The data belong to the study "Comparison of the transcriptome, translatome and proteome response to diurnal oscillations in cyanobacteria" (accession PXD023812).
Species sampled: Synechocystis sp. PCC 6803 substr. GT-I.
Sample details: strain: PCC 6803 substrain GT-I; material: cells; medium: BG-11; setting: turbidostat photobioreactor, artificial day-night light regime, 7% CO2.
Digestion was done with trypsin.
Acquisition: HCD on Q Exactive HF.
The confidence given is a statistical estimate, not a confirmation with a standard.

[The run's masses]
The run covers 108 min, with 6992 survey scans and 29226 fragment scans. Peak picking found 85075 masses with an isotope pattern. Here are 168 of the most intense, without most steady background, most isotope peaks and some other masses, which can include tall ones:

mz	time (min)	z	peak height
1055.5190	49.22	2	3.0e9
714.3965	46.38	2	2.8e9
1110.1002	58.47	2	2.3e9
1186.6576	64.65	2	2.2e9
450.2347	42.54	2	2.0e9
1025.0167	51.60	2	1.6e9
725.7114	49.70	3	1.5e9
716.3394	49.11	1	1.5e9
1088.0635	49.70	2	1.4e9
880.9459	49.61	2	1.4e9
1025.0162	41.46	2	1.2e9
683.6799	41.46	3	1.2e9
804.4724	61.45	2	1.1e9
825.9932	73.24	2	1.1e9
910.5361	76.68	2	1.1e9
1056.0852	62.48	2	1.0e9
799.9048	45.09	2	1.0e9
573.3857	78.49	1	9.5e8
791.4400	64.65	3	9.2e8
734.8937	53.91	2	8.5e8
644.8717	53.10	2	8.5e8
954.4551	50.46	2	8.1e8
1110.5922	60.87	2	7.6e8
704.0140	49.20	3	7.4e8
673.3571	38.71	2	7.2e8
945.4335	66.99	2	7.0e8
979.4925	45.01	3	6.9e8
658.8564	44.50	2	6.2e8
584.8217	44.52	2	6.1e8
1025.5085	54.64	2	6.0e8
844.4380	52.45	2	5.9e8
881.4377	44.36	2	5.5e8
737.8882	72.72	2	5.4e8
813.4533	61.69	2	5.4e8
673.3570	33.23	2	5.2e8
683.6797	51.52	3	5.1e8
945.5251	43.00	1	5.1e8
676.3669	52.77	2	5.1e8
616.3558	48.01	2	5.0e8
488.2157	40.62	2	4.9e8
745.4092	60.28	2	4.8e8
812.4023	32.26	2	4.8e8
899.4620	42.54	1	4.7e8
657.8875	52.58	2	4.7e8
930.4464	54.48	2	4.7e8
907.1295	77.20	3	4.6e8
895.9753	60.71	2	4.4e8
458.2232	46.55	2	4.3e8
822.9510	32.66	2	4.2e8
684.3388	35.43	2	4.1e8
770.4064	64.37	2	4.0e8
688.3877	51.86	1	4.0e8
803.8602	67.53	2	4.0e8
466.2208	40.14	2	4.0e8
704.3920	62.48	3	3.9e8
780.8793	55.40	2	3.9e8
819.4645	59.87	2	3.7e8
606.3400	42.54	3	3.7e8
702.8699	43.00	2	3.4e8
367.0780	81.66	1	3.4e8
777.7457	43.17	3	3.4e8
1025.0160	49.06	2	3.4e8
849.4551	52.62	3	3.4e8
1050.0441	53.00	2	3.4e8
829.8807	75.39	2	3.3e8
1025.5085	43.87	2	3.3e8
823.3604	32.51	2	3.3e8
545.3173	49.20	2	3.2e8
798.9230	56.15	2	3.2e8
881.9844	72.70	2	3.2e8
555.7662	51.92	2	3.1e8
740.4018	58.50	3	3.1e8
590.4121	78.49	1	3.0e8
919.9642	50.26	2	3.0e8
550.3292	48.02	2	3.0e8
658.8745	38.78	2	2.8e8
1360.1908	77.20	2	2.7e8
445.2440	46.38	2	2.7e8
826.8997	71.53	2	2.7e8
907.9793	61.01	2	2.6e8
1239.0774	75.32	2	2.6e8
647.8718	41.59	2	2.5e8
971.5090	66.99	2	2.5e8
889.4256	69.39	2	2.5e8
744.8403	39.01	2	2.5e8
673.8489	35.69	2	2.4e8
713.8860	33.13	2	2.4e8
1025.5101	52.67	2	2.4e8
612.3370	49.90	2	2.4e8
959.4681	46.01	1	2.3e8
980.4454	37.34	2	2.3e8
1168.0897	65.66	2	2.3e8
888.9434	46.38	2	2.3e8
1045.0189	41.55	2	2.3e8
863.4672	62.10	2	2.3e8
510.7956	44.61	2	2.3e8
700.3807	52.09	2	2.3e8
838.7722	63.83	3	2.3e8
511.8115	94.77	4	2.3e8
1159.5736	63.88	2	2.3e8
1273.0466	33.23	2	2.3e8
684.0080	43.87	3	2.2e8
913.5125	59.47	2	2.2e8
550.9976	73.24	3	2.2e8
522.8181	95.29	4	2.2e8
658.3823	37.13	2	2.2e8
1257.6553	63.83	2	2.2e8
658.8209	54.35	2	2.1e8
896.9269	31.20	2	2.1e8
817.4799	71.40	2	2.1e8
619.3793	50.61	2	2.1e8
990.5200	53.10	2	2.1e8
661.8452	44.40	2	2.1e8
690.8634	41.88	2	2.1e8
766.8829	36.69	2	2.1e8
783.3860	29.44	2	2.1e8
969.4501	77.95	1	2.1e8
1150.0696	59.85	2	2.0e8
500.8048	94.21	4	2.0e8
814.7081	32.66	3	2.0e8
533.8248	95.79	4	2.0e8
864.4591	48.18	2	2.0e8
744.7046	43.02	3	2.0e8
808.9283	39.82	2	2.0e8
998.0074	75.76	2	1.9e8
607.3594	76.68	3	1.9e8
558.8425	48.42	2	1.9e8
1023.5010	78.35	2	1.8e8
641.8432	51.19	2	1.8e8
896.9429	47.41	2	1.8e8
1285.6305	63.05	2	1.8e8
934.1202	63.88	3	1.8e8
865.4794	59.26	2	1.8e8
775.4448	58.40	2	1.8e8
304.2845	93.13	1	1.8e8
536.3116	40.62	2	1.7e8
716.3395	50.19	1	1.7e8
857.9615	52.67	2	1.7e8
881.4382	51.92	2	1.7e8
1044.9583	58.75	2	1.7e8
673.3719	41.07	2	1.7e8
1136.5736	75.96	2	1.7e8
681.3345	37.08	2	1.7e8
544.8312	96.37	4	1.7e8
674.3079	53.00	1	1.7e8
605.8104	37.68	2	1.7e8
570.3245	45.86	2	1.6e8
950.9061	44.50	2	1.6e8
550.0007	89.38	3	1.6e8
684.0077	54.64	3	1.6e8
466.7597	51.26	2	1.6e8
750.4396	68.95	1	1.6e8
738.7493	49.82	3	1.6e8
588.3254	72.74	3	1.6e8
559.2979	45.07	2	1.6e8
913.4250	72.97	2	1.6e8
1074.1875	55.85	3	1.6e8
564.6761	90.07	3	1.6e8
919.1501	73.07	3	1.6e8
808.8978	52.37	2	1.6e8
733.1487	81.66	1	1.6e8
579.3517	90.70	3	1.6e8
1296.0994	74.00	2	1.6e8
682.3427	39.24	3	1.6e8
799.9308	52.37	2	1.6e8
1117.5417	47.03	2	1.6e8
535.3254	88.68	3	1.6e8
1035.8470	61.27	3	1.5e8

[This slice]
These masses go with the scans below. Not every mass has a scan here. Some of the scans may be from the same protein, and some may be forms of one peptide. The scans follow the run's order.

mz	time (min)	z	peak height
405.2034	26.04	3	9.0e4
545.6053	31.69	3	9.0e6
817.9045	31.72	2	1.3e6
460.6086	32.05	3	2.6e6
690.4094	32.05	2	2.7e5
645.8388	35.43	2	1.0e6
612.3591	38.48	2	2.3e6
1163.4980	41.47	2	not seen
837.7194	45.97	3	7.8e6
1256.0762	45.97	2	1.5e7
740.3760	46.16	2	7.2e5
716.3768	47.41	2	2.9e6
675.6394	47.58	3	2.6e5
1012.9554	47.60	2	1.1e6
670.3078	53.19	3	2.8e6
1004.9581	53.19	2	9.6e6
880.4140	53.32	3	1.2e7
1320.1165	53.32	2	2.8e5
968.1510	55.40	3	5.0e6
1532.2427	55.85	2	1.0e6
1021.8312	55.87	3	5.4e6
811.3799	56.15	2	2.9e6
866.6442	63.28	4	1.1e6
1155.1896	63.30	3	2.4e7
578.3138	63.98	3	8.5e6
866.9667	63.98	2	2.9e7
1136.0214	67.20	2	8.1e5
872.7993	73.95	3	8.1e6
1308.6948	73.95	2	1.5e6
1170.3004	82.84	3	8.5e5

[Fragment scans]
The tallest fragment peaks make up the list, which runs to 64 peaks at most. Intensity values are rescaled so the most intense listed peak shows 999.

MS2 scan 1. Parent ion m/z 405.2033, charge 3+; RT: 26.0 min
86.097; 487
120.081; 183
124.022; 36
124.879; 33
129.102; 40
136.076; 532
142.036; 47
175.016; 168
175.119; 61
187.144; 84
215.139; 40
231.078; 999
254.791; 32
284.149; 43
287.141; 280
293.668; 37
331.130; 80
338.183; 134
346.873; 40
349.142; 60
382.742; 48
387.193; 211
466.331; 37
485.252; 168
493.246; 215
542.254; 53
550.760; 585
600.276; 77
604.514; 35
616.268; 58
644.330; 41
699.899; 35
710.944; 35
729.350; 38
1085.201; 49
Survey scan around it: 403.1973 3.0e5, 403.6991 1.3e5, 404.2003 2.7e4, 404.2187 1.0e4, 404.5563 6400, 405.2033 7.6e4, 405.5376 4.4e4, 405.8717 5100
Fragment matches:
175.119 → y1 +R
338.183 → y2 +Y
485.252 → y3 +F
600.276 → y4 +D
493.246 → y8++
550.760 → y9++ +D
729.350 → b7
86.097 → imm L/I
120.081 → imm F
136.076 → imm Y
Interpretation: LDRTGADFYR [99%]
From: Elongation factor G 1 (fusA, P28371)

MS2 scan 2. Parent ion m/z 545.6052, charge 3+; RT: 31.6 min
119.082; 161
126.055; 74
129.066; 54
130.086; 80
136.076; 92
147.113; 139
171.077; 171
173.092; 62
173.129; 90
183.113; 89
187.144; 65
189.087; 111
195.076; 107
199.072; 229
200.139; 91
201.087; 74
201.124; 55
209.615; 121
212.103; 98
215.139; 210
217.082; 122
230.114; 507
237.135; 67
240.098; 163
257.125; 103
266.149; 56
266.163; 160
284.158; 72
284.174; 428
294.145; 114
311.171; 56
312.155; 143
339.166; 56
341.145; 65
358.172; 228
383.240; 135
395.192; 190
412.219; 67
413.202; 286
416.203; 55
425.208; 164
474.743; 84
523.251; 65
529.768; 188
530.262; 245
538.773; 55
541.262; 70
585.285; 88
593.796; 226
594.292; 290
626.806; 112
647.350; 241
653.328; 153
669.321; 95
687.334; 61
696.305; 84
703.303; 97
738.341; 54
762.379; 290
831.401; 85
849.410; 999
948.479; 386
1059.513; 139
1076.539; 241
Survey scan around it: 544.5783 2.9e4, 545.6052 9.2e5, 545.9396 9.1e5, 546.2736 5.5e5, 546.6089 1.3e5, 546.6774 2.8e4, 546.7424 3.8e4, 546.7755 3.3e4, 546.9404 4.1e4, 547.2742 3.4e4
Fragment matches:
147.113 → y1 +K
284.174 → y2 +H
383.240 → y3 +V
647.350 → y5 +TY
762.379 → y6 +D
849.410 → y7 +S
425.208 → y7++
948.479 → y8 +V
474.743 → y8++
1076.539 → y9 +Q
538.773 → y9++
653.328 → y11++ +TQ
217.082 → b2 +ES
687.334 → b6
130.086 → y1-NH3
266.163 → y2-H2O
831.401 → y7-H2O
416.203 → y7-H2O++
1059.513 → y9-NH3
529.768 → y9-H2O++
530.262 → y9-NH3++
593.796 → y10-H2O++
594.292 → y10-NH3++
199.072 → b2-H2O
312.155 → b3-H2O
413.202 → b4-H2O
541.262 → b5-H2O
669.321 → b6-H2O
189.087 → a2
173.129 → int. SI-CO
183.113 → int. SI-H2O
187.144 → int. IT-CO
201.124 → int. SI
212.103 → int. TQ-H2O
215.139 → int. IT
230.114 → int. TQ
237.135 → int. VH
257.125 → int. QQ
358.172 → int. TQQ
136.076 → imm Y
Interpretation: ESITQQVSDTYVHK [99%]
From: Elongation factor G 1 (fusA, P28371)

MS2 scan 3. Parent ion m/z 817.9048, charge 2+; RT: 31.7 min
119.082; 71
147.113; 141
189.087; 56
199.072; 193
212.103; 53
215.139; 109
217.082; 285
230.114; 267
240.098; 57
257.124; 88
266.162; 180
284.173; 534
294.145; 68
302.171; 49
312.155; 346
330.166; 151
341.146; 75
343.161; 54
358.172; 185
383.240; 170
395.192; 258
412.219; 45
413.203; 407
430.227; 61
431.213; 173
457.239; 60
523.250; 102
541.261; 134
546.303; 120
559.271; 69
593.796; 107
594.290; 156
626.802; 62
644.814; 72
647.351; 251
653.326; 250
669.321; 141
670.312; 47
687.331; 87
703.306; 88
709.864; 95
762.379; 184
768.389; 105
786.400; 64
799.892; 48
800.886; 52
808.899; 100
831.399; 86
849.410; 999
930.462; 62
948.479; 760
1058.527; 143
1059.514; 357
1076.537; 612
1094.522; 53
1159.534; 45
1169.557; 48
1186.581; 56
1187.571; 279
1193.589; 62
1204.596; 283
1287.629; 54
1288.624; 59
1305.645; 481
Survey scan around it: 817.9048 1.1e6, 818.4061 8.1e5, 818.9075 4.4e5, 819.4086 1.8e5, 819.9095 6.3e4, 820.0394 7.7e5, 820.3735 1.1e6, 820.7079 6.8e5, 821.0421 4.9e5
Same neutral mass as scan 2, in a different charge state and at about the same time. Shared peaks include that scan's y2, y3, y5, y6, y7, y8, y9 and y11++.
Fragment matches:
147.113 → y1 +K
284.173 → y2 +H
383.240 → y3 +V
546.303 → y4 +Y
647.351 → y5 +T
762.379 → y6 +D
849.410 → y7 +S
948.479 → y8 +V
1076.537 → y9 +Q
1204.596 → y10 +Q
1305.645 → y11 +T
653.326 → y11++
709.864 → y12++ +I
217.082 → b2 +ES
330.166 → b3 +I
431.213 → b4 +T
559.271 → b5 +Q
687.331 → b6 +Q
786.400 → b7 +V
266.162 → y2-H2O
831.399 → y7-H2O
930.462 → y8-H2O
1058.527 → y9-H2O
1059.514 → y9-NH3
1186.581 → y10-H2O
1187.571 → y10-NH3
593.796 → y10-H2O++
594.290 → y10-NH3++
1287.629 → y11-H2O
1288.624 → y11-NH3
644.814 → y11-NH3++
199.072 → b2-H2O
312.155 → b3-H2O
413.203 → b4-H2O
541.261 → b5-H2O
669.321 → b6-H2O
768.389 → b7-H2O
189.087 → a2
302.171 → a3
808.899 → prec-H2O++
212.103 → int. TQ-H2O
215.139 → int. IT
230.114 → int. TQ
257.124 → int. QQ
358.172 → int. TQQ
430.227 → int. SITQ
457.239 → int. TQQV
Interpretation: ESITQQVSDTYVHK [99%]
From: Elongation factor G 1 (fusA, P28371)

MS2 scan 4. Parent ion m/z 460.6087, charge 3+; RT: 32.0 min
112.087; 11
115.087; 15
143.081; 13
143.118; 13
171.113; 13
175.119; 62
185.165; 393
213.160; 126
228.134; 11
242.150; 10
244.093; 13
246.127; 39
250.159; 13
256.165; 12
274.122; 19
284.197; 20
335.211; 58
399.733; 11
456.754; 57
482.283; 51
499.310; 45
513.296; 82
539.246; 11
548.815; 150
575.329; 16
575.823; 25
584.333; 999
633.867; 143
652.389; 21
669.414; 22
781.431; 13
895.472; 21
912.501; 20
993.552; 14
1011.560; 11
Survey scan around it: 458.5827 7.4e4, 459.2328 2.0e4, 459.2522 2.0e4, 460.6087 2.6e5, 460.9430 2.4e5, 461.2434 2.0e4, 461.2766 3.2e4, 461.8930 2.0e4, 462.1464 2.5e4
Fragment matches:
175.119 → y1 +R
499.310 → y4 +PAR
250.159 → y4++
669.414 → y6 +GI
335.211 → y6++
399.733 → y7++ +E
912.501 → y8 +N
456.754 → y8++
513.296 → y9++ +L
548.815 → y10++ +A
584.333 → y11++ +A
633.867 → y12++ +V
213.160 → b2 +LV
284.197 → b3 +A
482.283 → y4-NH3
652.389 → y6-NH3
781.431 → y7-NH3
895.472 → y8-NH3
575.329 → y11-H2O++
575.823 → y11-NH3++
185.165 → a2
115.087 → int. AA-CO
143.081 → int. AA
143.118 → int. VA-CO
171.113 → int. VA
228.134 → int. LN
242.150 → int. VAA
244.093 → int. NE
256.165 → int. AAL
112.087 → imm R-NH3
Interpretation: LVAALNEGIPARR [99%]
From: Ribosome-binding ATPase YchF (ychF, P73886)

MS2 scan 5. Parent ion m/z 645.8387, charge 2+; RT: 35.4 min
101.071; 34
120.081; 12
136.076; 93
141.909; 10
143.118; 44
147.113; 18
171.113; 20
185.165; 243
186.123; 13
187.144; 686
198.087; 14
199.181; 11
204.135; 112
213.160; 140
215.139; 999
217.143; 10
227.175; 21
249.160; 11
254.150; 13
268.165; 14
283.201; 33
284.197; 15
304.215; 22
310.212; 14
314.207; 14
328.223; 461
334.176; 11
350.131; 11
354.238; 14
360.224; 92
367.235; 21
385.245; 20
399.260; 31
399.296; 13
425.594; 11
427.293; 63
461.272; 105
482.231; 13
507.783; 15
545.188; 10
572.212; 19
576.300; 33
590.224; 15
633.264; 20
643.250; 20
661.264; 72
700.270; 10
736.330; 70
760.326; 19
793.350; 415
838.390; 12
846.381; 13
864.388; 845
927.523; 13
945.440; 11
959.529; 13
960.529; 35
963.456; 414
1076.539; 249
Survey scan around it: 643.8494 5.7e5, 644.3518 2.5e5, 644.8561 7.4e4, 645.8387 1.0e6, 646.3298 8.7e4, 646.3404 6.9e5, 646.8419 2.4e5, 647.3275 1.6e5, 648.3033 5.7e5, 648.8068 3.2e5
Fragment matches:
147.113 → y1 +K
204.135 → y2 +G
360.224 → y4 +GV
461.272 → y5 +T
576.300 → y6 +D
736.330 → y7 +C(+57.02)
793.350 → y8 +G
864.388 → y9 +A
963.456 → y10 +V
482.231 → y10++
1076.539 → y11 +L
215.139 → b2 +TL
328.223 → b3 +L
427.293 → b4 +V
186.123 → y2-H2O
846.381 → y9-H2O
945.440 → y10-H2O
310.212 → b3-H2O
187.144 → a2
399.296 → a4
143.118 → int. VA-CO
171.113 → int. VA
185.165 → int. LV-CO
199.181 → int. LL-CO
213.160 → int. LV
227.175 → int. LL
284.197 → int. LVA
Interpretation: TLLVAGC(+57.02)DTGVGK [99%]
From: ATP-dependent dethiobiotin synthetase BioD (bioD, Q55849)

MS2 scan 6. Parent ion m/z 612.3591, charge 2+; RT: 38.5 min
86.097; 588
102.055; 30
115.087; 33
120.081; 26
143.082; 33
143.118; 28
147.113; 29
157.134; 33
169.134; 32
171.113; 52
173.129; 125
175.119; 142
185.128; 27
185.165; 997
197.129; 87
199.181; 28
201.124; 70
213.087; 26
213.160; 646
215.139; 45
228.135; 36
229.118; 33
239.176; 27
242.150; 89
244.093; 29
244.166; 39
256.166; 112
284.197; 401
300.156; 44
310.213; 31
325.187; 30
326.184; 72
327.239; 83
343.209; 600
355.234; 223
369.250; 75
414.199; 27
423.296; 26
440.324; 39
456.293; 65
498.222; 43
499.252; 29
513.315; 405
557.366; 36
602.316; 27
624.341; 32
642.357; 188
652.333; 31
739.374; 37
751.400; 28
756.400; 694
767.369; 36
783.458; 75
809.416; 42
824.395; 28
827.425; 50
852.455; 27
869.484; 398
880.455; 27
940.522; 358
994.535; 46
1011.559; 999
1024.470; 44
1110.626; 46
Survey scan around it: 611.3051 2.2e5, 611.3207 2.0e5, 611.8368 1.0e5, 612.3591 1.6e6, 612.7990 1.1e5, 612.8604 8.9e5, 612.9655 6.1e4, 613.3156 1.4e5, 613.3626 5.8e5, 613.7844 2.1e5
Relative to scan 4, the neutral mass is about 156.10 Da lighter. Recurring here: that scan's b2, b3 and y1. Shifted by that mass: that scan's y4 to 343.209 (y3 here), y6 to 513.315 (y5 here), y8 to 756.400 (y7 here).
Fragment matches:
175.119 → y1 +R
343.209 → y3 +PA
456.293 → y4 +I
513.315 → y5 +G
642.357 → y6 +E
756.400 → y7 +N
869.484 → y8 +L
940.522 → y9 +A
1011.559 → y10 +A
1110.626 → y11 +V
213.160 → b2 +LV
284.197 → b3 +A
355.234 → b4 +A
326.184 → y3-NH3
624.341 → y6-H2O
739.374 → y7-NH3
852.455 → y8-NH3
994.535 → y10-NH3
751.400 → b8-NH3
185.165 → a2
327.239 → a4
115.087 → int. AA-CO
143.082 → int. AA
143.118 → int. VA-CO
157.134 → int. AL-CO
171.113 → int. VA
185.128 → int. AL
228.135 → int. LN
242.150 → int. VAA
244.093 → int. NE
256.166 → int. AAL
300.156 → int. EGI
414.199 → int. LNEG
86.097 → imm L/I
102.055 → imm E
Interpretation: LVAALNEGIPAR [99%]
From: Ribosome-binding ATPase YchF (ychF, P73886)

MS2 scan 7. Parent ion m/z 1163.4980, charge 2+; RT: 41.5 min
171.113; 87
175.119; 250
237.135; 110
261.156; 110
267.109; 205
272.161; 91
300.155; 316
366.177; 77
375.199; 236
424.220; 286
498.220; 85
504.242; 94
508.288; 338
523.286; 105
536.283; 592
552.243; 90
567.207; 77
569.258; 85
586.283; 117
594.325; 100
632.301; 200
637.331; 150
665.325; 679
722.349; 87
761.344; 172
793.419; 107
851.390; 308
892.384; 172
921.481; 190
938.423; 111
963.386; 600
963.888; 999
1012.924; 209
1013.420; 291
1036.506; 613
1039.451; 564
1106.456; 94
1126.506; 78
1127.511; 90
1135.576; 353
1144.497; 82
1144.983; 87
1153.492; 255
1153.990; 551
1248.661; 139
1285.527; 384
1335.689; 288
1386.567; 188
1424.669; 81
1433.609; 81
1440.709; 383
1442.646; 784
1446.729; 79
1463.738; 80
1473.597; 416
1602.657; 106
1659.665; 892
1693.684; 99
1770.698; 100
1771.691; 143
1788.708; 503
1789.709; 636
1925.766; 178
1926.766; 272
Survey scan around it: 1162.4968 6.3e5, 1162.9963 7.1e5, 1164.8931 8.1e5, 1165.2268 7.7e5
Fragment matches:
175.119 → y1 +R
375.199 → y3 +AE
504.242 → y4 +E
632.301 → y5 +Q
761.344 → y6 +E
892.384 → y7 +M
1386.567 → y11
1473.597 → y12 +S
1659.665 → y14 +GE
1788.708 → y15 +E
1925.766 → y16 +H
963.386 → y16++
1012.924 → y17++ +V
171.113 → b2 +LG
300.155 → b3 +E
536.283 → b5 +VH
665.325 → b6 +E
722.349 → b7 +G
851.390 → b8 +E
938.423 → b9 +S
1285.527 → b12 +TMD
1770.698 → y15-H2O
1771.691 → y15-NH3
272.161 → a3
508.288 → a5
637.331 → a6
1153.492 → prec-H2O++
1153.990 → prec-NH3++
237.135 → int. VH
267.109 → int. HE
366.177 → int. EVH
963.888 → y16++ 13C
1013.420 → y17++ 13C
1789.709 → y15 13C
1926.766 → y16 13C
Interpretation: LGEVHEGESTMDFMEQEAER at M+2 [99%]
From: Elongation factor G 1 (fusA, P28371)

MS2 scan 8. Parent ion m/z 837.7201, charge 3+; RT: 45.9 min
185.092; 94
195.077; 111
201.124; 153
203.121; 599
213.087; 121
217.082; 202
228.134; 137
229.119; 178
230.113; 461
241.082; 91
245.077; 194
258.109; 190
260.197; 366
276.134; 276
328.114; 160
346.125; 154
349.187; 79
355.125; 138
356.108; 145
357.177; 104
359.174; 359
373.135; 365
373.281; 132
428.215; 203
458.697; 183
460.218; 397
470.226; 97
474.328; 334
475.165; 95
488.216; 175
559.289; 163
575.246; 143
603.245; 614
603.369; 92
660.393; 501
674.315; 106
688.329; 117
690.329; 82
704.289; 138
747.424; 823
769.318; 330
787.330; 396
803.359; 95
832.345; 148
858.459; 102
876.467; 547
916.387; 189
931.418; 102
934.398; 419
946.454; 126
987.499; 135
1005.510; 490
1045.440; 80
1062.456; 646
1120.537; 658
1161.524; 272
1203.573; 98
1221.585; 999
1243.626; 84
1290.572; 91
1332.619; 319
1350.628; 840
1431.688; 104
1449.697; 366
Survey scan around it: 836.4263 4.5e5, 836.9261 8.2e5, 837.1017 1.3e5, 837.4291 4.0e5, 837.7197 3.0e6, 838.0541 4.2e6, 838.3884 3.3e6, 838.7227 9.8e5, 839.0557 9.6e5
Fragment matches:
260.197 → y2 +IK
373.281 → y3 +I
474.328 → y4 +T
603.369 → y5 +E
660.393 → y6 +G
747.424 → y7 +S
876.467 → y8 +E
1005.510 → y9 +E
1120.537 → y10 +D
1221.585 → y11 +T
1350.628 → y12 +E
1449.697 → y13 +V
359.174 → b3 +MVQ
488.216 → b4 +E
603.245 → b5 +D
787.330 → b7 +PS
934.398 → b8 +F
1062.456 → b9 +Q
1161.524 → b10 +V
1290.572 → b11 +E
858.459 → y8-H2O
987.499 → y9-H2O
1203.573 → y11-H2O
1332.619 → y12-H2O
1431.688 → y13-H2O
769.318 → b7-H2O
916.387 → b8-H2O
203.121 → a2
575.246 → a5
185.092 → int. PS
201.124 → int. VE-CO
213.087 → int. DP
217.082 → int. TD
228.134 → int. VQ
229.119 → int. VE
230.113 → int. QE-CO
245.077 → int. ED
258.109 → int. QE
276.134 → int. FQ
328.114 → int. ETD-H2O
346.125 → int. ETD
355.125 → int. QED-H2O
357.177 → int. VQE
373.135 → int. QED
460.218 → int. PSFQ
475.165 → int. ETDE
559.289 → int. PSFQV
688.329 → int. PSFQVE
Interpretation: MVQEDPSFQVETDEESGETIIK [99%]
From: Elongation factor G 1 (fusA, P28371)

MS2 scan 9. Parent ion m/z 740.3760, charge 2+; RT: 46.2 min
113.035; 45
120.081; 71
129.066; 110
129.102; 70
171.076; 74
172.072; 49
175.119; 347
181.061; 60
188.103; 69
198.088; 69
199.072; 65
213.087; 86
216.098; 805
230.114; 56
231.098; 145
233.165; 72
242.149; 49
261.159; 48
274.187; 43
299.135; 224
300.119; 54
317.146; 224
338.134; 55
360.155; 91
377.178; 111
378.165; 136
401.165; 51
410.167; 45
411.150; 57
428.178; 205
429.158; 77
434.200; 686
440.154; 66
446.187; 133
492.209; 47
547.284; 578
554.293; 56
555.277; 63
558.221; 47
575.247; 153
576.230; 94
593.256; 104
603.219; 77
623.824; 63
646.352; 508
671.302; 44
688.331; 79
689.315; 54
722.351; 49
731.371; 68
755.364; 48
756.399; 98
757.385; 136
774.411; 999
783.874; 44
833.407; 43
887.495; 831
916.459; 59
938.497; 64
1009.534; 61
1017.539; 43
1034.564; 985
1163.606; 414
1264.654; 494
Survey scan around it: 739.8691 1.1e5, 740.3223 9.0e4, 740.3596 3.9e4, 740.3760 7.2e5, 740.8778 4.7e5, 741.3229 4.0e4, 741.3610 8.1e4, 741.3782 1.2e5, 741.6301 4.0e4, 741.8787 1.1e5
Fragment matches:
175.119 → y1 +R
377.178 → y3 +SD
434.200 → y4 +G
547.284 → y5 +L
646.352 → y6 +V
774.411 → y7 +Q
887.495 → y8 +I
1034.564 → y9 +F
1163.606 → y10 +E
1264.654 → y11 +T
216.098 → b2 +TN
317.146 → b3 +T
446.187 → b4 +E
593.256 → b5 +F
360.155 → y3-NH3
756.399 → y7-H2O
757.385 → y7-NH3
1017.539 → y9-NH3
623.824 → y11-H2O++
198.088 → b2-H2O
199.072 → b2-NH3
299.135 → b3-H2O
300.119 → b3-NH3
428.178 → b4-H2O
429.158 → b4-NH3
575.247 → b5-H2O
576.230 → b5-NH3
688.331 → b6-H2O
689.315 → b6-NH3
188.103 → a2
731.371 → prec-H2O++
213.087 → int. TE-H2O
231.098 → int. TE
233.165 → int. FI-CO
242.149 → int. IQ
261.159 → int. FI
378.165 → int. TEF
492.209 → int. NTEF
120.081 → imm F
Interpretation: TNTEFIQVLGSDR [99%]
From: Diaminopimelate epimerase (dapF, P74667)

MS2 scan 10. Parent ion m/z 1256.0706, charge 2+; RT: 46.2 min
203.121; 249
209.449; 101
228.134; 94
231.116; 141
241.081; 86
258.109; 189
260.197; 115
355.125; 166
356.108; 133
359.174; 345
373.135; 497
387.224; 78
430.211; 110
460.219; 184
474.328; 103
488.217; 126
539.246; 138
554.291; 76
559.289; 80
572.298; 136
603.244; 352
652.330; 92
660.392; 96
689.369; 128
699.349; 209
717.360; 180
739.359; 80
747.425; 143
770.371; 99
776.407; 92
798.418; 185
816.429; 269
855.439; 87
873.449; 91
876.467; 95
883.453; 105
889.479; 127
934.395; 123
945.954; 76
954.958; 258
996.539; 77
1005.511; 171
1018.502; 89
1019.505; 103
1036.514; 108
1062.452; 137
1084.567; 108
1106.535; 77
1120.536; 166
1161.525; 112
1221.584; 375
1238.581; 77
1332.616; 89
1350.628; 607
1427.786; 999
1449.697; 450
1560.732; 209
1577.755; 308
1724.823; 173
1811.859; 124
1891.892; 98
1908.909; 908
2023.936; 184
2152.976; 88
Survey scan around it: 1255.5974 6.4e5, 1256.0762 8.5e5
The same neutral mass as scan 8, in a different charge state and at about the same time. The peaks in common include scan 8's y6, y7, y8, y9, y10, y11, y12 and y13.
Fragment matches:
260.197 → y2 +IK
474.328 → y4 +TI
660.392 → y6 +GE
747.425 → y7 +S
876.467 → y8 +E
1005.511 → y9 +E
1120.536 → y10 +D
1221.584 → y11 +T
1350.628 → y12 +E
1449.697 → y13 +V
1577.755 → y14 +Q
1724.823 → y15 +F
1811.859 → y16 +S
1908.909 → y17 +P
954.958 → y17++
2023.936 → y18 +D
2152.976 → y19 +E
231.116 → b2 +MV
359.174 → b3 +Q
488.217 → b4 +E
603.244 → b5 +D
934.395 → b8 +PSF
1062.452 → b9 +Q
1161.525 → b10 +V
1332.616 → y12-H2O
1560.732 → y14-NH3
1891.892 → y17-NH3
945.954 → y17-H2O++
203.121 → a2
460.219 → a4
228.134 → int. VQ
258.109 → int. QE
355.125 → int. QED-H2O
373.135 → int. QED
559.289 → int. PSFQV
Interpretation: MVQEDPSFQVETDEESGETIIK [99%]
From: Elongation factor G 1 (fusA, P28371)

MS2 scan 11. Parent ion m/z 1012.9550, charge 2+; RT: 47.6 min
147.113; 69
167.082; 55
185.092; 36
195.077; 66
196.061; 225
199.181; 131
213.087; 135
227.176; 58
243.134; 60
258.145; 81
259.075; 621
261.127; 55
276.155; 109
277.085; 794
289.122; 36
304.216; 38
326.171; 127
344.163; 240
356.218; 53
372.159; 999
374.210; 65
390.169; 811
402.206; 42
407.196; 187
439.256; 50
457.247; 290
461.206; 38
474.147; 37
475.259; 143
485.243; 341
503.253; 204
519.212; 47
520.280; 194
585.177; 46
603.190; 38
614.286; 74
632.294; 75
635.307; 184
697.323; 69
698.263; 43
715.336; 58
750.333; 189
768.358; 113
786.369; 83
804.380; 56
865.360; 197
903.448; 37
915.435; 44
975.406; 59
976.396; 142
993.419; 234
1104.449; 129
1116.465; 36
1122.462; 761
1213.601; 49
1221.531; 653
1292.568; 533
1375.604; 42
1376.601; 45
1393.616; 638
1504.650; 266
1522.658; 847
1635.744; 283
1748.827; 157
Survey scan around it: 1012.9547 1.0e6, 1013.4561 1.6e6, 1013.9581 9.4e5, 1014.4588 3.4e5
Fragment matches:
147.113 → y1 +K
276.155 → y2 +E
407.196 → y3 +M
520.280 → y4 +L
635.307 → y5 +D
750.333 → y6 +D
865.360 → y7 +D
993.419 → y8 +Q
1122.462 → y9 +E
1221.531 → y10 +V
1292.568 → y11 +A
1393.616 → y12 +T
1522.658 → y13 +E
1635.744 → y14 +I
1748.827 → y15 +L
277.085 → b2 +EM(+15.99)
390.169 → b3 +L
503.253 → b4 +I
632.294 → b5 +E
804.380 → b7 +TA
903.448 → b8 +V
258.145 → y2-H2O
975.406 → y8-H2O
976.396 → y8-NH3
1104.449 → y9-H2O
1375.604 → y12-H2O
1504.650 → y13-H2O
213.087 → b2-CH4SO
259.075 → b2-H2O
326.171 → b3-CH4SO
372.159 → b3-H2O
439.256 → b4-CH4SO
485.243 → b4-H2O
614.286 → b5-H2O
715.336 → b6-H2O
786.369 → b7-H2O
475.259 → a4
199.181 → int. LI-CO
227.176 → int. LI
243.134 → int. IE
261.127 → int. M(+15.99)L
356.218 → int. LIE
374.210 → int. M(+15.99)LI
474.147 → int. QDDD
1376.601 → y12-H2O 13C
Interpretation: EM(+15.99)LIETAVEQDDDLMEK [99%]
From: Elongation factor G 1 (fusA, P28371)

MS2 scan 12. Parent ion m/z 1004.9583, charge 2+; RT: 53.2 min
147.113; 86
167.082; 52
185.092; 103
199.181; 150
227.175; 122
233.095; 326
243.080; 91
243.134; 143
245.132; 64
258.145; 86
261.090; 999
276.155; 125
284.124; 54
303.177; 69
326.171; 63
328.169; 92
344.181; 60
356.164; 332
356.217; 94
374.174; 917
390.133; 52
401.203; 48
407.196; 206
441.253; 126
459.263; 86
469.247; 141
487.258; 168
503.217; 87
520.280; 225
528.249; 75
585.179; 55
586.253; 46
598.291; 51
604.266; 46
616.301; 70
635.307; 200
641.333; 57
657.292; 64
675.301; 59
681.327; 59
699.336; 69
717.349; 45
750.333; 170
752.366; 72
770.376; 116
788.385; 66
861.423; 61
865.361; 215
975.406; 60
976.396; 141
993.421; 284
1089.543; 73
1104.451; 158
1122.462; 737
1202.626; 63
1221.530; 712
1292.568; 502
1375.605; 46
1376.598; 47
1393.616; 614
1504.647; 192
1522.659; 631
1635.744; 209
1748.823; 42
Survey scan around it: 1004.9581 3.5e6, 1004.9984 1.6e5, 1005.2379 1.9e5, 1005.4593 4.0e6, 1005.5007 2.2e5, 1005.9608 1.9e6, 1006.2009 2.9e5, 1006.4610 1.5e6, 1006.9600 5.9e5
Against scan 11, the neutral mass is about 15.99 Da lighter. Recurring here: that scan's y8, y9, y10, y11, y12, y13, y14 and y15. Moved by the same mass: that scan's b2 to 261.090, b3 to 374.174, b4 to 487.258, b5 to 616.301, b7 to 788.385.
Fragment matches:
147.113 → y1 +K
276.155 → y2 +E
407.196 → y3 +M
520.280 → y4 +L
635.307 → y5 +D
750.333 → y6 +D
865.361 → y7 +D
993.421 → y8 +Q
1122.462 → y9 +E
1221.530 → y10 +V
1292.568 → y11 +A
1393.616 → y12 +T
1522.659 → y13 +E
1635.744 → y14 +I
1748.823 → y15 +L
261.090 → b2 +EM
374.174 → b3 +L
487.258 → b4 +I
616.301 → b5 +E
717.349 → b6 +T
788.385 → b7 +A
258.145 → y2-H2O
975.406 → y8-H2O
976.396 → y8-NH3
1104.451 → y9-H2O
1375.605 → y12-H2O
1376.598 → y12-NH3
1504.647 → y13-H2O
243.080 → b2-H2O
356.164 → b3-H2O
469.247 → b4-H2O
598.291 → b5-H2O
699.336 → b6-H2O
770.376 → b7-H2O
233.095 → a2
459.263 → a4
199.181 → int. LI-CO
227.175 → int. LI
243.134 → int. IE
245.132 → int. ML
326.171 → int. IET-H2O
344.181 → int. IET
356.217 → int. LIE
401.203 → int. ETAV
Interpretation: EMLIETAVEQDDDLMEK [99%]
From: Elongation factor G 1 (fusA, P28371)

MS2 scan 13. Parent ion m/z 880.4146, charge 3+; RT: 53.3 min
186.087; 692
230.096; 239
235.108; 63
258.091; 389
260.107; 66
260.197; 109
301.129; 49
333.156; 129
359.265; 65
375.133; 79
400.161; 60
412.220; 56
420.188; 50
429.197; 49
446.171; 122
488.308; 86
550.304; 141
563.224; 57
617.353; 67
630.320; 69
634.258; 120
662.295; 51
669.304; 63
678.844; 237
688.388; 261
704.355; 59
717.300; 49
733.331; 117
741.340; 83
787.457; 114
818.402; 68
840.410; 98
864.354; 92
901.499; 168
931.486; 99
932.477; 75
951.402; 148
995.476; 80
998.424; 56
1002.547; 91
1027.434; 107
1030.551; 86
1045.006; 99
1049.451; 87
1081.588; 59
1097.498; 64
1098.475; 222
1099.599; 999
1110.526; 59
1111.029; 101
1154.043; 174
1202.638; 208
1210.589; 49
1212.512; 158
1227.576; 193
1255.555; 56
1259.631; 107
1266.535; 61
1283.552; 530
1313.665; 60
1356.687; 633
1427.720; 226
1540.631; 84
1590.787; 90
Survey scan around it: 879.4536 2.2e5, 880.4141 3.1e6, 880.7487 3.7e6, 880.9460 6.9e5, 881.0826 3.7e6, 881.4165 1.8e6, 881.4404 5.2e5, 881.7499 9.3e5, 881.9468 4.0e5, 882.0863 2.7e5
Fragment matches:
260.197 → y2 +IK
359.265 → y3 +V
488.308 → y4 +E
617.353 → y5 +E
688.388 → y6 +A
787.457 → y7 +V
901.499 → y8 +N
1002.547 → y9 +T
1099.599 → y10 +P
550.304 → y10++
1259.631 → y11 +C(+57.02)
630.320 → y11++
1356.687 → y12 +P
678.844 → y12++
1427.720 → y13 +A
1590.787 → y14 +Y
995.476 → y17++ +FDH
1045.006 → y18++ +V
1110.526 → y19++ +M
1154.043 → y20++ +S
1227.576 → y21++ +F
186.087 → b2 +GQ
333.156 → b3 +F
420.188 → b4 +S
1049.451 → b9
1212.512 → b10 +Y
1283.552 → b11 +A
1540.631 → b13 +PC(+57.02)
1081.588 → y10-H2O
1266.535 → b11-NH3
1255.555 → a11
230.096 → int. PC(+57.02)-CO
235.108 → int. FS
258.091 → int. PC(+57.02)
301.129 → int. HY
400.161 → int. FDH
412.220 → int. PTNV
429.197 → int. VAEE
563.224 → int. FDHY
669.304 → int. PC(+57.02)PTNV
1111.029 → y19++ 13C
Interpretation: GQFSMVFDHYAPC(+57.02)PTNVAEEVIK [99%]
From: Elongation factor G 1 (fusA, P28371)

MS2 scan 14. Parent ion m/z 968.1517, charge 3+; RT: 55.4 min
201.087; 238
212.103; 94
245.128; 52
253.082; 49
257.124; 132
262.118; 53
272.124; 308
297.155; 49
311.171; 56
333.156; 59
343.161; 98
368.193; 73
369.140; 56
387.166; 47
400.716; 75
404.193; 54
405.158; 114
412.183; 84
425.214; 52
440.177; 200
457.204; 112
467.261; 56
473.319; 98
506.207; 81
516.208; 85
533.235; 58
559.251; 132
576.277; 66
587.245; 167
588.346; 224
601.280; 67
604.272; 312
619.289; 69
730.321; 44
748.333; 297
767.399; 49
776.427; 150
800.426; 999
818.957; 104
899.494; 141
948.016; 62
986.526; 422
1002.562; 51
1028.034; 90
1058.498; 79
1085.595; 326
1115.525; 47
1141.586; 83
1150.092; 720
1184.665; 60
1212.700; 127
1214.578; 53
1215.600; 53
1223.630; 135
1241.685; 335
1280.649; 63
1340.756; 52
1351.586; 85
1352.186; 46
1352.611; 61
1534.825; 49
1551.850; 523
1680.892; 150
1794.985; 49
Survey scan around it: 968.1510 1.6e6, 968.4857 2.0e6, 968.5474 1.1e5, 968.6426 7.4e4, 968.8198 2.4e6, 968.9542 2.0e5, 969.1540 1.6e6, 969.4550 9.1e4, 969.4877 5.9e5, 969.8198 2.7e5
Fragment matches:
473.319 → y4
588.346 → y5 +D
800.426 → y7 +PD
400.716 → y7++
899.494 → y8 +V
986.526 → y9 +S
1085.595 → y10 +V
1184.665 → y11 +V
1241.685 → y12 +G
1340.756 → y13 +V
1551.850 → y15 +PN
776.427 → y15++
1680.892 → y16 +E
948.016 → y18++ +TI
1028.034 → y19++ +C(+57.02)
1150.092 → y21++ +PF
1223.630 → y22++ +F
1280.649 → y23++ +N
201.087 → b2 +AE
272.124 → b3 +A
343.161 → b4 +A
457.204 → b5 +N
604.272 → b6 +F
1534.825 → y15-NH3
1141.586 → y21-NH3++
440.177 → b5-NH3
587.245 → b6-NH3
576.277 → a6
212.103 → int. PN
245.128 → int. FP
257.124 → int. AAN
262.118 → int. NF
311.171 → int. PNV
333.156 → int. ANF
368.193 → int. PNVG
404.193 → int. AANF
405.158 → int. PFC(+57.02)
467.261 → int. PNVGV
506.207 → int. PFC(+57.02)T
619.289 → int. PFC(+57.02)TI
748.333 → int. PFC(+57.02)TIE
Interpretation: AEAANFPFC(+57.02)TIEPNVGVVSVPDDRLGK [99%]
From: Ribosome-binding ATPase YchF (ychF, P73886)

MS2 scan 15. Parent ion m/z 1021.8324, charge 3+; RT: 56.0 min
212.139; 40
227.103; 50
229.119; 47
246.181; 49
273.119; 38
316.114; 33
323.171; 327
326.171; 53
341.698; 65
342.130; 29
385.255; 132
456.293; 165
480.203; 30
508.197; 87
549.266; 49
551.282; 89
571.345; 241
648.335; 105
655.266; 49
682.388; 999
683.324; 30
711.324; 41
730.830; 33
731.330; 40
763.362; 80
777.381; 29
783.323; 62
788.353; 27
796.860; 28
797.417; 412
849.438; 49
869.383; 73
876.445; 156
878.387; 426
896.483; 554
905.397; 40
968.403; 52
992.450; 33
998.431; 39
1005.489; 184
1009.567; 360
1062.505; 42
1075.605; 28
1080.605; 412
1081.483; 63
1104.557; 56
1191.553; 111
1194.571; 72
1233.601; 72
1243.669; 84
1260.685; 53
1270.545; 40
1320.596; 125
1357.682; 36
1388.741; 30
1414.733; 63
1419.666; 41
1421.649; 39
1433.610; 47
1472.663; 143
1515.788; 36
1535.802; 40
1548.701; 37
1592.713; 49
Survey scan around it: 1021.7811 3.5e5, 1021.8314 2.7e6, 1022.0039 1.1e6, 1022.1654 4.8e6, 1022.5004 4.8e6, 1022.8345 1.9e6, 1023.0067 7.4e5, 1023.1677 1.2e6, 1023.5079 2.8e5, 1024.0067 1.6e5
Fragment matches:
385.255 → y3 +PLR
456.293 → y4 +A
682.388 → y6 +PE
341.698 → y6++
797.417 → y7 +D
896.483 → y8 +V
1009.567 → y9 +I
1080.605 → y10 +A
1243.669 → y11 +Y
1414.733 → y13 +GN
1515.788 → y14 +T
229.119 → b2 +EV
326.171 → b3 +P
551.282 → b5 +PQ
648.335 → b6 +P
777.381 → b7 +E
876.445 → b8 +V
1104.557 → b10 +DL
1233.601 → b11 +E
1419.666 → b13 +GE
1548.701 → b14 +E
227.103 → int. PE
273.119 → int. TGN
316.114 → int. EGE
323.171 → int. PPQ
342.130 → int. DPE
549.266 → int. PPQPE
683.324 → int. PEVDLE
Interpretation: EVPPQPEVDLEGEETGNYAIVDPEAPLR [99%]
From: Elongation factor G 1 (fusA, P28371)

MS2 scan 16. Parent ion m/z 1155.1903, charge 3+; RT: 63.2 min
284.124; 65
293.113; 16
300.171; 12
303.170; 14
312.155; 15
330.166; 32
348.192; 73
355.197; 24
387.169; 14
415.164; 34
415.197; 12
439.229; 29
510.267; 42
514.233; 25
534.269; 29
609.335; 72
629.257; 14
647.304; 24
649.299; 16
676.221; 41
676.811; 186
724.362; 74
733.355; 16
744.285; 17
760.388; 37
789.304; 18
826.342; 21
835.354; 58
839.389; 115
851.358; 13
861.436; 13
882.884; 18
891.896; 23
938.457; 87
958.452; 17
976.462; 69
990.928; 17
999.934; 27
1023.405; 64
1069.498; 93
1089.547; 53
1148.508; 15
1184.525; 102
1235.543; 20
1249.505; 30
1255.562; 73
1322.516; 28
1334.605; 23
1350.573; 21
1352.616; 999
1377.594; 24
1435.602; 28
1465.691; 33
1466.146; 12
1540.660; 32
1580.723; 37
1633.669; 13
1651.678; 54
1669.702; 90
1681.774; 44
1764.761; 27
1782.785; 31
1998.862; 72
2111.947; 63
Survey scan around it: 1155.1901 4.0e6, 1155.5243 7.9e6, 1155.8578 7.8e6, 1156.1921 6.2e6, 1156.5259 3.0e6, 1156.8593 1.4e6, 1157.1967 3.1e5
Fragment matches:
439.229 → y3 +TYR
510.267 → y4 +A
609.335 → y5 +V
724.362 → y6 +D
839.389 → y7 +D
938.457 → y8 +V
1069.498 → y9 +M
1184.525 → y10 +D
1255.562 → y11 +A
1352.616 → y12 +P
676.811 → y12++
1465.691 → y13 +I
733.355 → y13++
1580.723 → y14 +D
1681.774 → y15 +T
348.192 → b3 +AYI
534.269 → b4 +W
649.299 → b5 +D
851.358 → b7 +DS
1023.405 → b9 +GD
1249.505 → b11 +PE
1377.594 → b12 +K
1540.660 → b13 +Y
1669.702 → b14 +E
835.354 → b14++
1782.785 → b15 +I
891.896 → b15++
1998.862 → b17 +TD
999.934 → b17++
2111.947 → b18 +I
1334.605 → y12-H2O
1651.678 → b14-H2O
826.342 → b14-H2O++
1764.761 → b15-H2O
882.884 → b15-H2O++
990.928 → b17-H2O++
284.124 → int. PAD
293.113 → int. YE
300.171 → int. IW
312.155 → int. ITD-H2O
330.166 → int. ITD
355.197 → int. PEK
415.164 → int. PADM
415.197 → int. IWD
514.233 → int. PADMV
629.257 → int. PADMVD
647.304 → int. PEKYE
760.388 → int. PEKYEI
Interpretation: AYIWDDSGDPEKYEITDIPADMVDDVATYR [99%]
From: Elongation factor G 1 (fusA, P28371)

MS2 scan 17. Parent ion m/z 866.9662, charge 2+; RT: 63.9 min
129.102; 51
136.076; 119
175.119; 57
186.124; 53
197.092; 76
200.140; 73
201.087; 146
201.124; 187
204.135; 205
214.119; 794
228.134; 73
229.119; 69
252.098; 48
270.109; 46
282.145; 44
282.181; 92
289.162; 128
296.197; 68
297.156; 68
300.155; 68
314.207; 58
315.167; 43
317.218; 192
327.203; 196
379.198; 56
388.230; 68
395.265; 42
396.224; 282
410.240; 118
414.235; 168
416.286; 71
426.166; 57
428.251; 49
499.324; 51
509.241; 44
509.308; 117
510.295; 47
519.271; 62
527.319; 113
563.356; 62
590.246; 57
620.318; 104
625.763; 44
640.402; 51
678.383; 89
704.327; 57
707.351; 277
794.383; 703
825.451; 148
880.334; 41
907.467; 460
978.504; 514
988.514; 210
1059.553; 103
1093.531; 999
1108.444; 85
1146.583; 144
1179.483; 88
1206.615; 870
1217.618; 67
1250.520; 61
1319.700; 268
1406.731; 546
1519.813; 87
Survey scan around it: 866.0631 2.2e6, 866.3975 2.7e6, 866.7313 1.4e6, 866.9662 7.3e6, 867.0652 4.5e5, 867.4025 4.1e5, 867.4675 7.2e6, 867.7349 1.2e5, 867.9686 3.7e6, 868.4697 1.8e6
Fragment matches:
175.119 → y1 +R
289.162 → y2 +N
388.230 → y3 +V
519.271 → y4 +M
620.318 → y5 +T
707.351 → y6 +S
794.383 → y7 +S
907.467 → y8 +L
978.504 → y9 +A
1093.531 → y10 +D
1206.615 → y11 +L
1319.700 → y12 +L
1406.731 → y13 +S
1519.813 → y14 +I
214.119 → b2 +VN
327.203 → b3 +I
414.235 → b4 +S
527.319 → b5 +L
640.402 → b6 +L
197.092 → b2-NH3
396.224 → b4-H2O
509.308 → b5-H2O
510.295 → b5-NH3
186.124 → a2
499.324 → a5
200.140 → int. NI-CO
201.124 → int. IS
228.134 → int. NI
296.197 → int. ISL-H2O
297.156 → int. NIS-H2O
314.207 → int. ISL
315.167 → int. NIS
428.251 → int. NISL
Interpretation: VNISLLDALSSTMVNR [99%]
From: Thylakoid-associated protein slr0729 (slr0729, P72673)
Another precursor seems to contribute: EVASGLM(+15.99)SSDDAAEASAYFDFVIGK, charge 3, m/z 866.06; its peaks: y2 204.135, b2 229.119, b3 300.155, y3 317.218, y4 416.286, y5 563.356, y6 678.383, b7 704.327, y7 825.451, y8 988.514, y9 1059.553, b11 1108.444, y10 1146.583, b12 1179.483, y11 1217.618, b13 1250.520

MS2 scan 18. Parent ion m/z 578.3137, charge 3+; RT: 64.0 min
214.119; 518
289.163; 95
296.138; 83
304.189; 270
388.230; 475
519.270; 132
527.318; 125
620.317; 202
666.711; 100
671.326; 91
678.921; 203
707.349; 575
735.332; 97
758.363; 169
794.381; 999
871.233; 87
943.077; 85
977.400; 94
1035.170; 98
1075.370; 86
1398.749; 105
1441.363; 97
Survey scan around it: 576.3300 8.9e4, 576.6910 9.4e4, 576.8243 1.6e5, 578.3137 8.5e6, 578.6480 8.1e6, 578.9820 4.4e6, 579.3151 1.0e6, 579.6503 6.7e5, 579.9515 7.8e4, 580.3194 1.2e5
The same neutral mass as scan 17, at another charge and at about the same time. Shared peaks include scan 17's b2, b5, y2, y3, y4, y5, y6 and y7.
Fragment matches:
289.163 → y2 +NR
388.230 → y3 +V
519.270 → y4 +M
620.317 → y5 +T
707.349 → y6 +S
794.381 → y7 +S
214.119 → b2 +VN
527.318 → b5 +ISL
Interpretation: VNISLLDALSSTMVNR [99%]
From: Thylakoid-associated protein slr0729 (slr0729, P72673)

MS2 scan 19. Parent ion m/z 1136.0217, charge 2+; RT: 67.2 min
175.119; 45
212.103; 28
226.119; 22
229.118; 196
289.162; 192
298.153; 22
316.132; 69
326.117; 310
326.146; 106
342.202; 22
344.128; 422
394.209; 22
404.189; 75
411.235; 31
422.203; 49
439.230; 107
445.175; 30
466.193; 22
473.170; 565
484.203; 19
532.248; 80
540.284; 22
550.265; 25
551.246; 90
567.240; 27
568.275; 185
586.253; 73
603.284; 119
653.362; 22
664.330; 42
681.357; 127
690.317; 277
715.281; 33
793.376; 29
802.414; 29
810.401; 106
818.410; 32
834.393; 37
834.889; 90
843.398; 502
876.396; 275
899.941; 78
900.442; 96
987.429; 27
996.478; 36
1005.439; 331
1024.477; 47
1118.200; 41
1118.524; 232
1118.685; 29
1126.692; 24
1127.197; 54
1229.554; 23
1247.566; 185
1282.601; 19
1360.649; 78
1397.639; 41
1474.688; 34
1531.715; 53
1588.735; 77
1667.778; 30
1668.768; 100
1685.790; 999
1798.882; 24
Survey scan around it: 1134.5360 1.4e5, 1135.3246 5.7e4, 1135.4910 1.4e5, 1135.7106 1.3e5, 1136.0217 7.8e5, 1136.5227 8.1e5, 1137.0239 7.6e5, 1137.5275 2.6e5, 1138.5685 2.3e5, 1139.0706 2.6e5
Fragment matches:
175.119 → y1 +R
289.162 → y2 +N
404.189 → y3 +D
532.248 → y4 +Q
603.284 → y5 +A
690.317 → y6 +S
876.396 → y7 +W
1005.439 → y8 +E
1118.524 → y9 +I
1247.566 → y10 +E
1360.649 → y11 +L
1474.688 → y12 +N
1531.715 → y13 +G
1588.735 → y14 +G
1685.790 → y15 +P
843.398 → y15++
1798.882 → y16 +L
899.941 → y16++
344.128 → b3 +C(+39.99)TV
473.170 → b4 +E
586.253 → b5 +L
1024.477 → b10
1668.768 → b15
987.429 → y8-H2O
1229.554 → y10-H2O
1667.778 → y15-H2O
834.393 → y15-H2O++
834.889 → y15-NH3++
326.117 → b3-H2O
316.132 → a3
445.175 → a4
996.478 → a10
212.103 → int. PGG
229.118 → int. VE
326.146 → int. PGGN
342.202 → int. VEL
439.230 → int. PGGNL
568.275 → int. PGGNLE
900.442 → y16++ 13C
Interpretation: C(+39.99)TVELPGGNLEIEWSAQDNR [70%]
From: Diaminopimelate epimerase (dapF, P74667), if the peptide is right

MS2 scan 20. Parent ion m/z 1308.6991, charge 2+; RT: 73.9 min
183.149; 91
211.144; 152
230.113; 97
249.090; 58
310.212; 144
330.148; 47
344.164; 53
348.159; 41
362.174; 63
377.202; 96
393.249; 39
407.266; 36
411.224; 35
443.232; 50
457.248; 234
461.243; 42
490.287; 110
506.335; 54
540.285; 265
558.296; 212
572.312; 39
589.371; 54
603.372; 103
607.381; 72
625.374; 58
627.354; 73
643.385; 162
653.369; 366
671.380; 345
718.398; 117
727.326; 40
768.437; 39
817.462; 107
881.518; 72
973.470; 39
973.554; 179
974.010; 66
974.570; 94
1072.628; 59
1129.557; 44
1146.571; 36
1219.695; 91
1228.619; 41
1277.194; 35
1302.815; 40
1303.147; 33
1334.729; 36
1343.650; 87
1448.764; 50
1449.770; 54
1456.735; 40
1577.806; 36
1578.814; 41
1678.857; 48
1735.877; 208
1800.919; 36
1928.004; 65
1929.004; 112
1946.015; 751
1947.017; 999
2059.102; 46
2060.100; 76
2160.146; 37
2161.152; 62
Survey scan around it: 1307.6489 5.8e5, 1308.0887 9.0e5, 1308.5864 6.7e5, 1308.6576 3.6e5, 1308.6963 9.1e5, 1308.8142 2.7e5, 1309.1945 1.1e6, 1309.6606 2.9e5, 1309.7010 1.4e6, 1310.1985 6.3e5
Fragment matches:
377.202 → y3 +TEK
490.287 → y4 +L
603.372 → y5 +I
718.398 → y6 +D
817.462 → y7 +V
973.554 → y9 +GV
1072.628 → y10 +V
1219.695 → y11 +F
1334.729 → y12 +D
1448.764 → y13 +N
1577.806 → y14 +E
1678.857 → y15 +T
1735.877 → y16 +G
1946.015 → y18 +PI
2059.102 → y19 +L
2160.146 → y20 +T
211.144 → b2 +PL
310.212 → b3 +V
457.248 → b4 +M(+15.99)
558.296 → b5 +T
671.380 → b6 +L
768.437 → b7 +P
881.518 → b8 +I
1928.004 → y18-H2O
393.249 → b4-CH4SO
540.285 → b5-H2O
607.381 → b6-CH4SO
653.369 → b6-H2O
183.149 → a2
643.385 → a6
249.090 → int. M(+15.99)T
330.148 → int. VM(+15.99)T-H2O
344.164 → int. M(+15.99)TL-H2O
348.159 → int. VM(+15.99)T
362.174 → int. M(+15.99)TL
461.243 → int. LVM(+15.99)T
1449.770 → y13 13C
1578.814 → y14 13C
1929.004 → y18-H2O 13C
1947.017 → y18 13C
2060.100 → y19 13C
2161.152 → y20 13C
Interpretation: PLVM(+15.99)TLPIGTENDFVGVVDILTEK [99%]
From: Elongation factor G 1 (fusA, P28371)

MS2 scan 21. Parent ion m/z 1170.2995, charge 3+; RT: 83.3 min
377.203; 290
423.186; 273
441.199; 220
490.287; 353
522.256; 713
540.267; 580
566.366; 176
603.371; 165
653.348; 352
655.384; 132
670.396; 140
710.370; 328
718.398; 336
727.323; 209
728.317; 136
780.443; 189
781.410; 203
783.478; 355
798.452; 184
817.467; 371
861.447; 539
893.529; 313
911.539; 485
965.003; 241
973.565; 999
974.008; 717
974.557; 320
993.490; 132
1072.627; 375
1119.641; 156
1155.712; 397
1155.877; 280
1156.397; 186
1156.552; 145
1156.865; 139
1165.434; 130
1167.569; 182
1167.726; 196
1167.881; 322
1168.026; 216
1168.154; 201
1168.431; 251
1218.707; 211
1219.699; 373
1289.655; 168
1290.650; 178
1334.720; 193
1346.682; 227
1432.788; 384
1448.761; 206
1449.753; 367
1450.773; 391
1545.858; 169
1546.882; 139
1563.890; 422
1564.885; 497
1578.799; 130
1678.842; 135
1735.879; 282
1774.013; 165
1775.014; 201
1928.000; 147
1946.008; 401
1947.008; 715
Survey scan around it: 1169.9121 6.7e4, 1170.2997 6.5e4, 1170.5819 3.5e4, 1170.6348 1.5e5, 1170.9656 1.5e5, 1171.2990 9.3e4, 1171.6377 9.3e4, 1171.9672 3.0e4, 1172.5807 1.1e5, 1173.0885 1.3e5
Compared with scan 20, the neutral mass is about 892.49 Da heavier. Shared peaks include that scan's y9, y10, y11, y12, y13, y15, y16 and y18. Shifted by that mass: that scan's b6 to 1563.890 (b15 here), b8 to 1774.013 (b17 here).
Fragment matches:
377.203 → y3 +TEK
490.287 → y4 +L
603.371 → y5 +I
718.398 → y6 +D
817.467 → y7 +V
973.565 → y9 +GV
1072.627 → y10 +V
1219.699 → y11 +F
1334.720 → y12 +D
1448.761 → y13 +N
1678.842 → y15 +TE
1735.879 → y16 +G
1946.008 → y18 +PI
441.199 → b4
540.267 → b5 +V
653.348 → b6 +L
710.370 → b7 +G
781.410 → b8 +A
1119.641 → b11 +KPL
1218.707 → b12 +V
1563.890 → b15 +MTL
1774.013 → b17 +PI
1928.000 → y18-H2O
965.003 → y18-NH3++
423.186 → b4-H2O
522.256 → b5-H2O
1432.788 → b14-H2O
1545.858 → b15-H2O
655.384 → int. PLVMTL
1564.885 → b15 13C
1775.014 → b17 13C
1947.008 → y18 13C
Interpretation: (-17.03)-QVETVLGAKPLVMTLPIGTENDFVGVVDILTEK [99%]
From: Elongation factor G 1 (fusA, P28371)

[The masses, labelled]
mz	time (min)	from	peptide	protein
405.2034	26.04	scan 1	LDRTGADFYR	fusA
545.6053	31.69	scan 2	ESITQQVSDTYVHK	fusA
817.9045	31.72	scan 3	ESITQQVSDTYVHK	fusA
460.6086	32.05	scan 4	LVAALNEGIPARR	ychF
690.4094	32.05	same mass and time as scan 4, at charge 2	LVAALNEGIPARR	ychF
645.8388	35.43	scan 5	TLLVAGC(+57.02)DTGVGK	bioD
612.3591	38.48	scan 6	LVAALNEGIPAR	ychF
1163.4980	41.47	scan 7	LGEVHEGESTMDFMEQEAER at M+2	fusA
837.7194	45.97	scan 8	MVQEDPSFQVETDEESGETIIK	fusA
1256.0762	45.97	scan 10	MVQEDPSFQVETDEESGETIIK	fusA
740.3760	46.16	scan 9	TNTEFIQVLGSDR	dapF
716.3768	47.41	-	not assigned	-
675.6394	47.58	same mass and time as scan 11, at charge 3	EM(+15.99)LIETAVEQDDDLMEK	fusA
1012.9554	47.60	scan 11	EM(+15.99)LIETAVEQDDDLMEK	fusA
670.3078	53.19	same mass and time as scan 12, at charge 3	EMLIETAVEQDDDLMEK	fusA
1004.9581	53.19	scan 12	EMLIETAVEQDDDLMEK	fusA
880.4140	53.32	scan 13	GQFSMVFDHYAPC(+57.02)PTNVAEEVIK	fusA
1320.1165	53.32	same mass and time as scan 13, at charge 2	GQFSMVFDHYAPC(+57.02)PTNVAEEVIK	fusA
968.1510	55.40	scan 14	AEAANFPFC(+57.02)TIEPNVGVVSVPDDRLGK	ychF
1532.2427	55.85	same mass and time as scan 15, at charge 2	EVPPQPEVDLEGEETGNYAIVDPEAPLR	fusA
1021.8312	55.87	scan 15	EVPPQPEVDLEGEETGNYAIVDPEAPLR	fusA
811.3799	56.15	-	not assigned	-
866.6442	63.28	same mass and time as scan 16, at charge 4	AYIWDDSGDPEKYEITDIPADMVDDVATYR	fusA
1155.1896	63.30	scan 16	AYIWDDSGDPEKYEITDIPADMVDDVATYR	fusA
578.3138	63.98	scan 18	VNISLLDALSSTMVNR	slr0729
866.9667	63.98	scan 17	VNISLLDALSSTMVNR	slr0729
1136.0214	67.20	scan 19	C(+39.99)TVELPGGNLEIEWSAQDNR (uncertain)	dapF, if the peptide is right
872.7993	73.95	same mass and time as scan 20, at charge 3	PLVM(+15.99)TLPIGTENDFVGVVDILTEK	fusA
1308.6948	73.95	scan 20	PLVM(+15.99)TLPIGTENDFVGVVDILTEK	fusA
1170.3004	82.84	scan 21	(-17.03)-QVETVLGAKPLVMTLPIGTENDFVGVVDILTEK	fusA

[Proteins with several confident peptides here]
- Scans 1, 2, 3, 7, 8, 10, 11, 12, 13, 15, 16, 20 and 21: 10 peptides of Elongation factor G 1 (fusA, P28371). These scans cover residues 38-57, 135-144, 148-227, 282-309, 428-449, 482-495 and 664-686 of its 695 residues.
- Scans 4, 6 and 14: 3 peptides of Ribosome-binding ATPase YchF (ychF, P73886). These scans cover residues 27-53 and 167-179 of its 363 residues.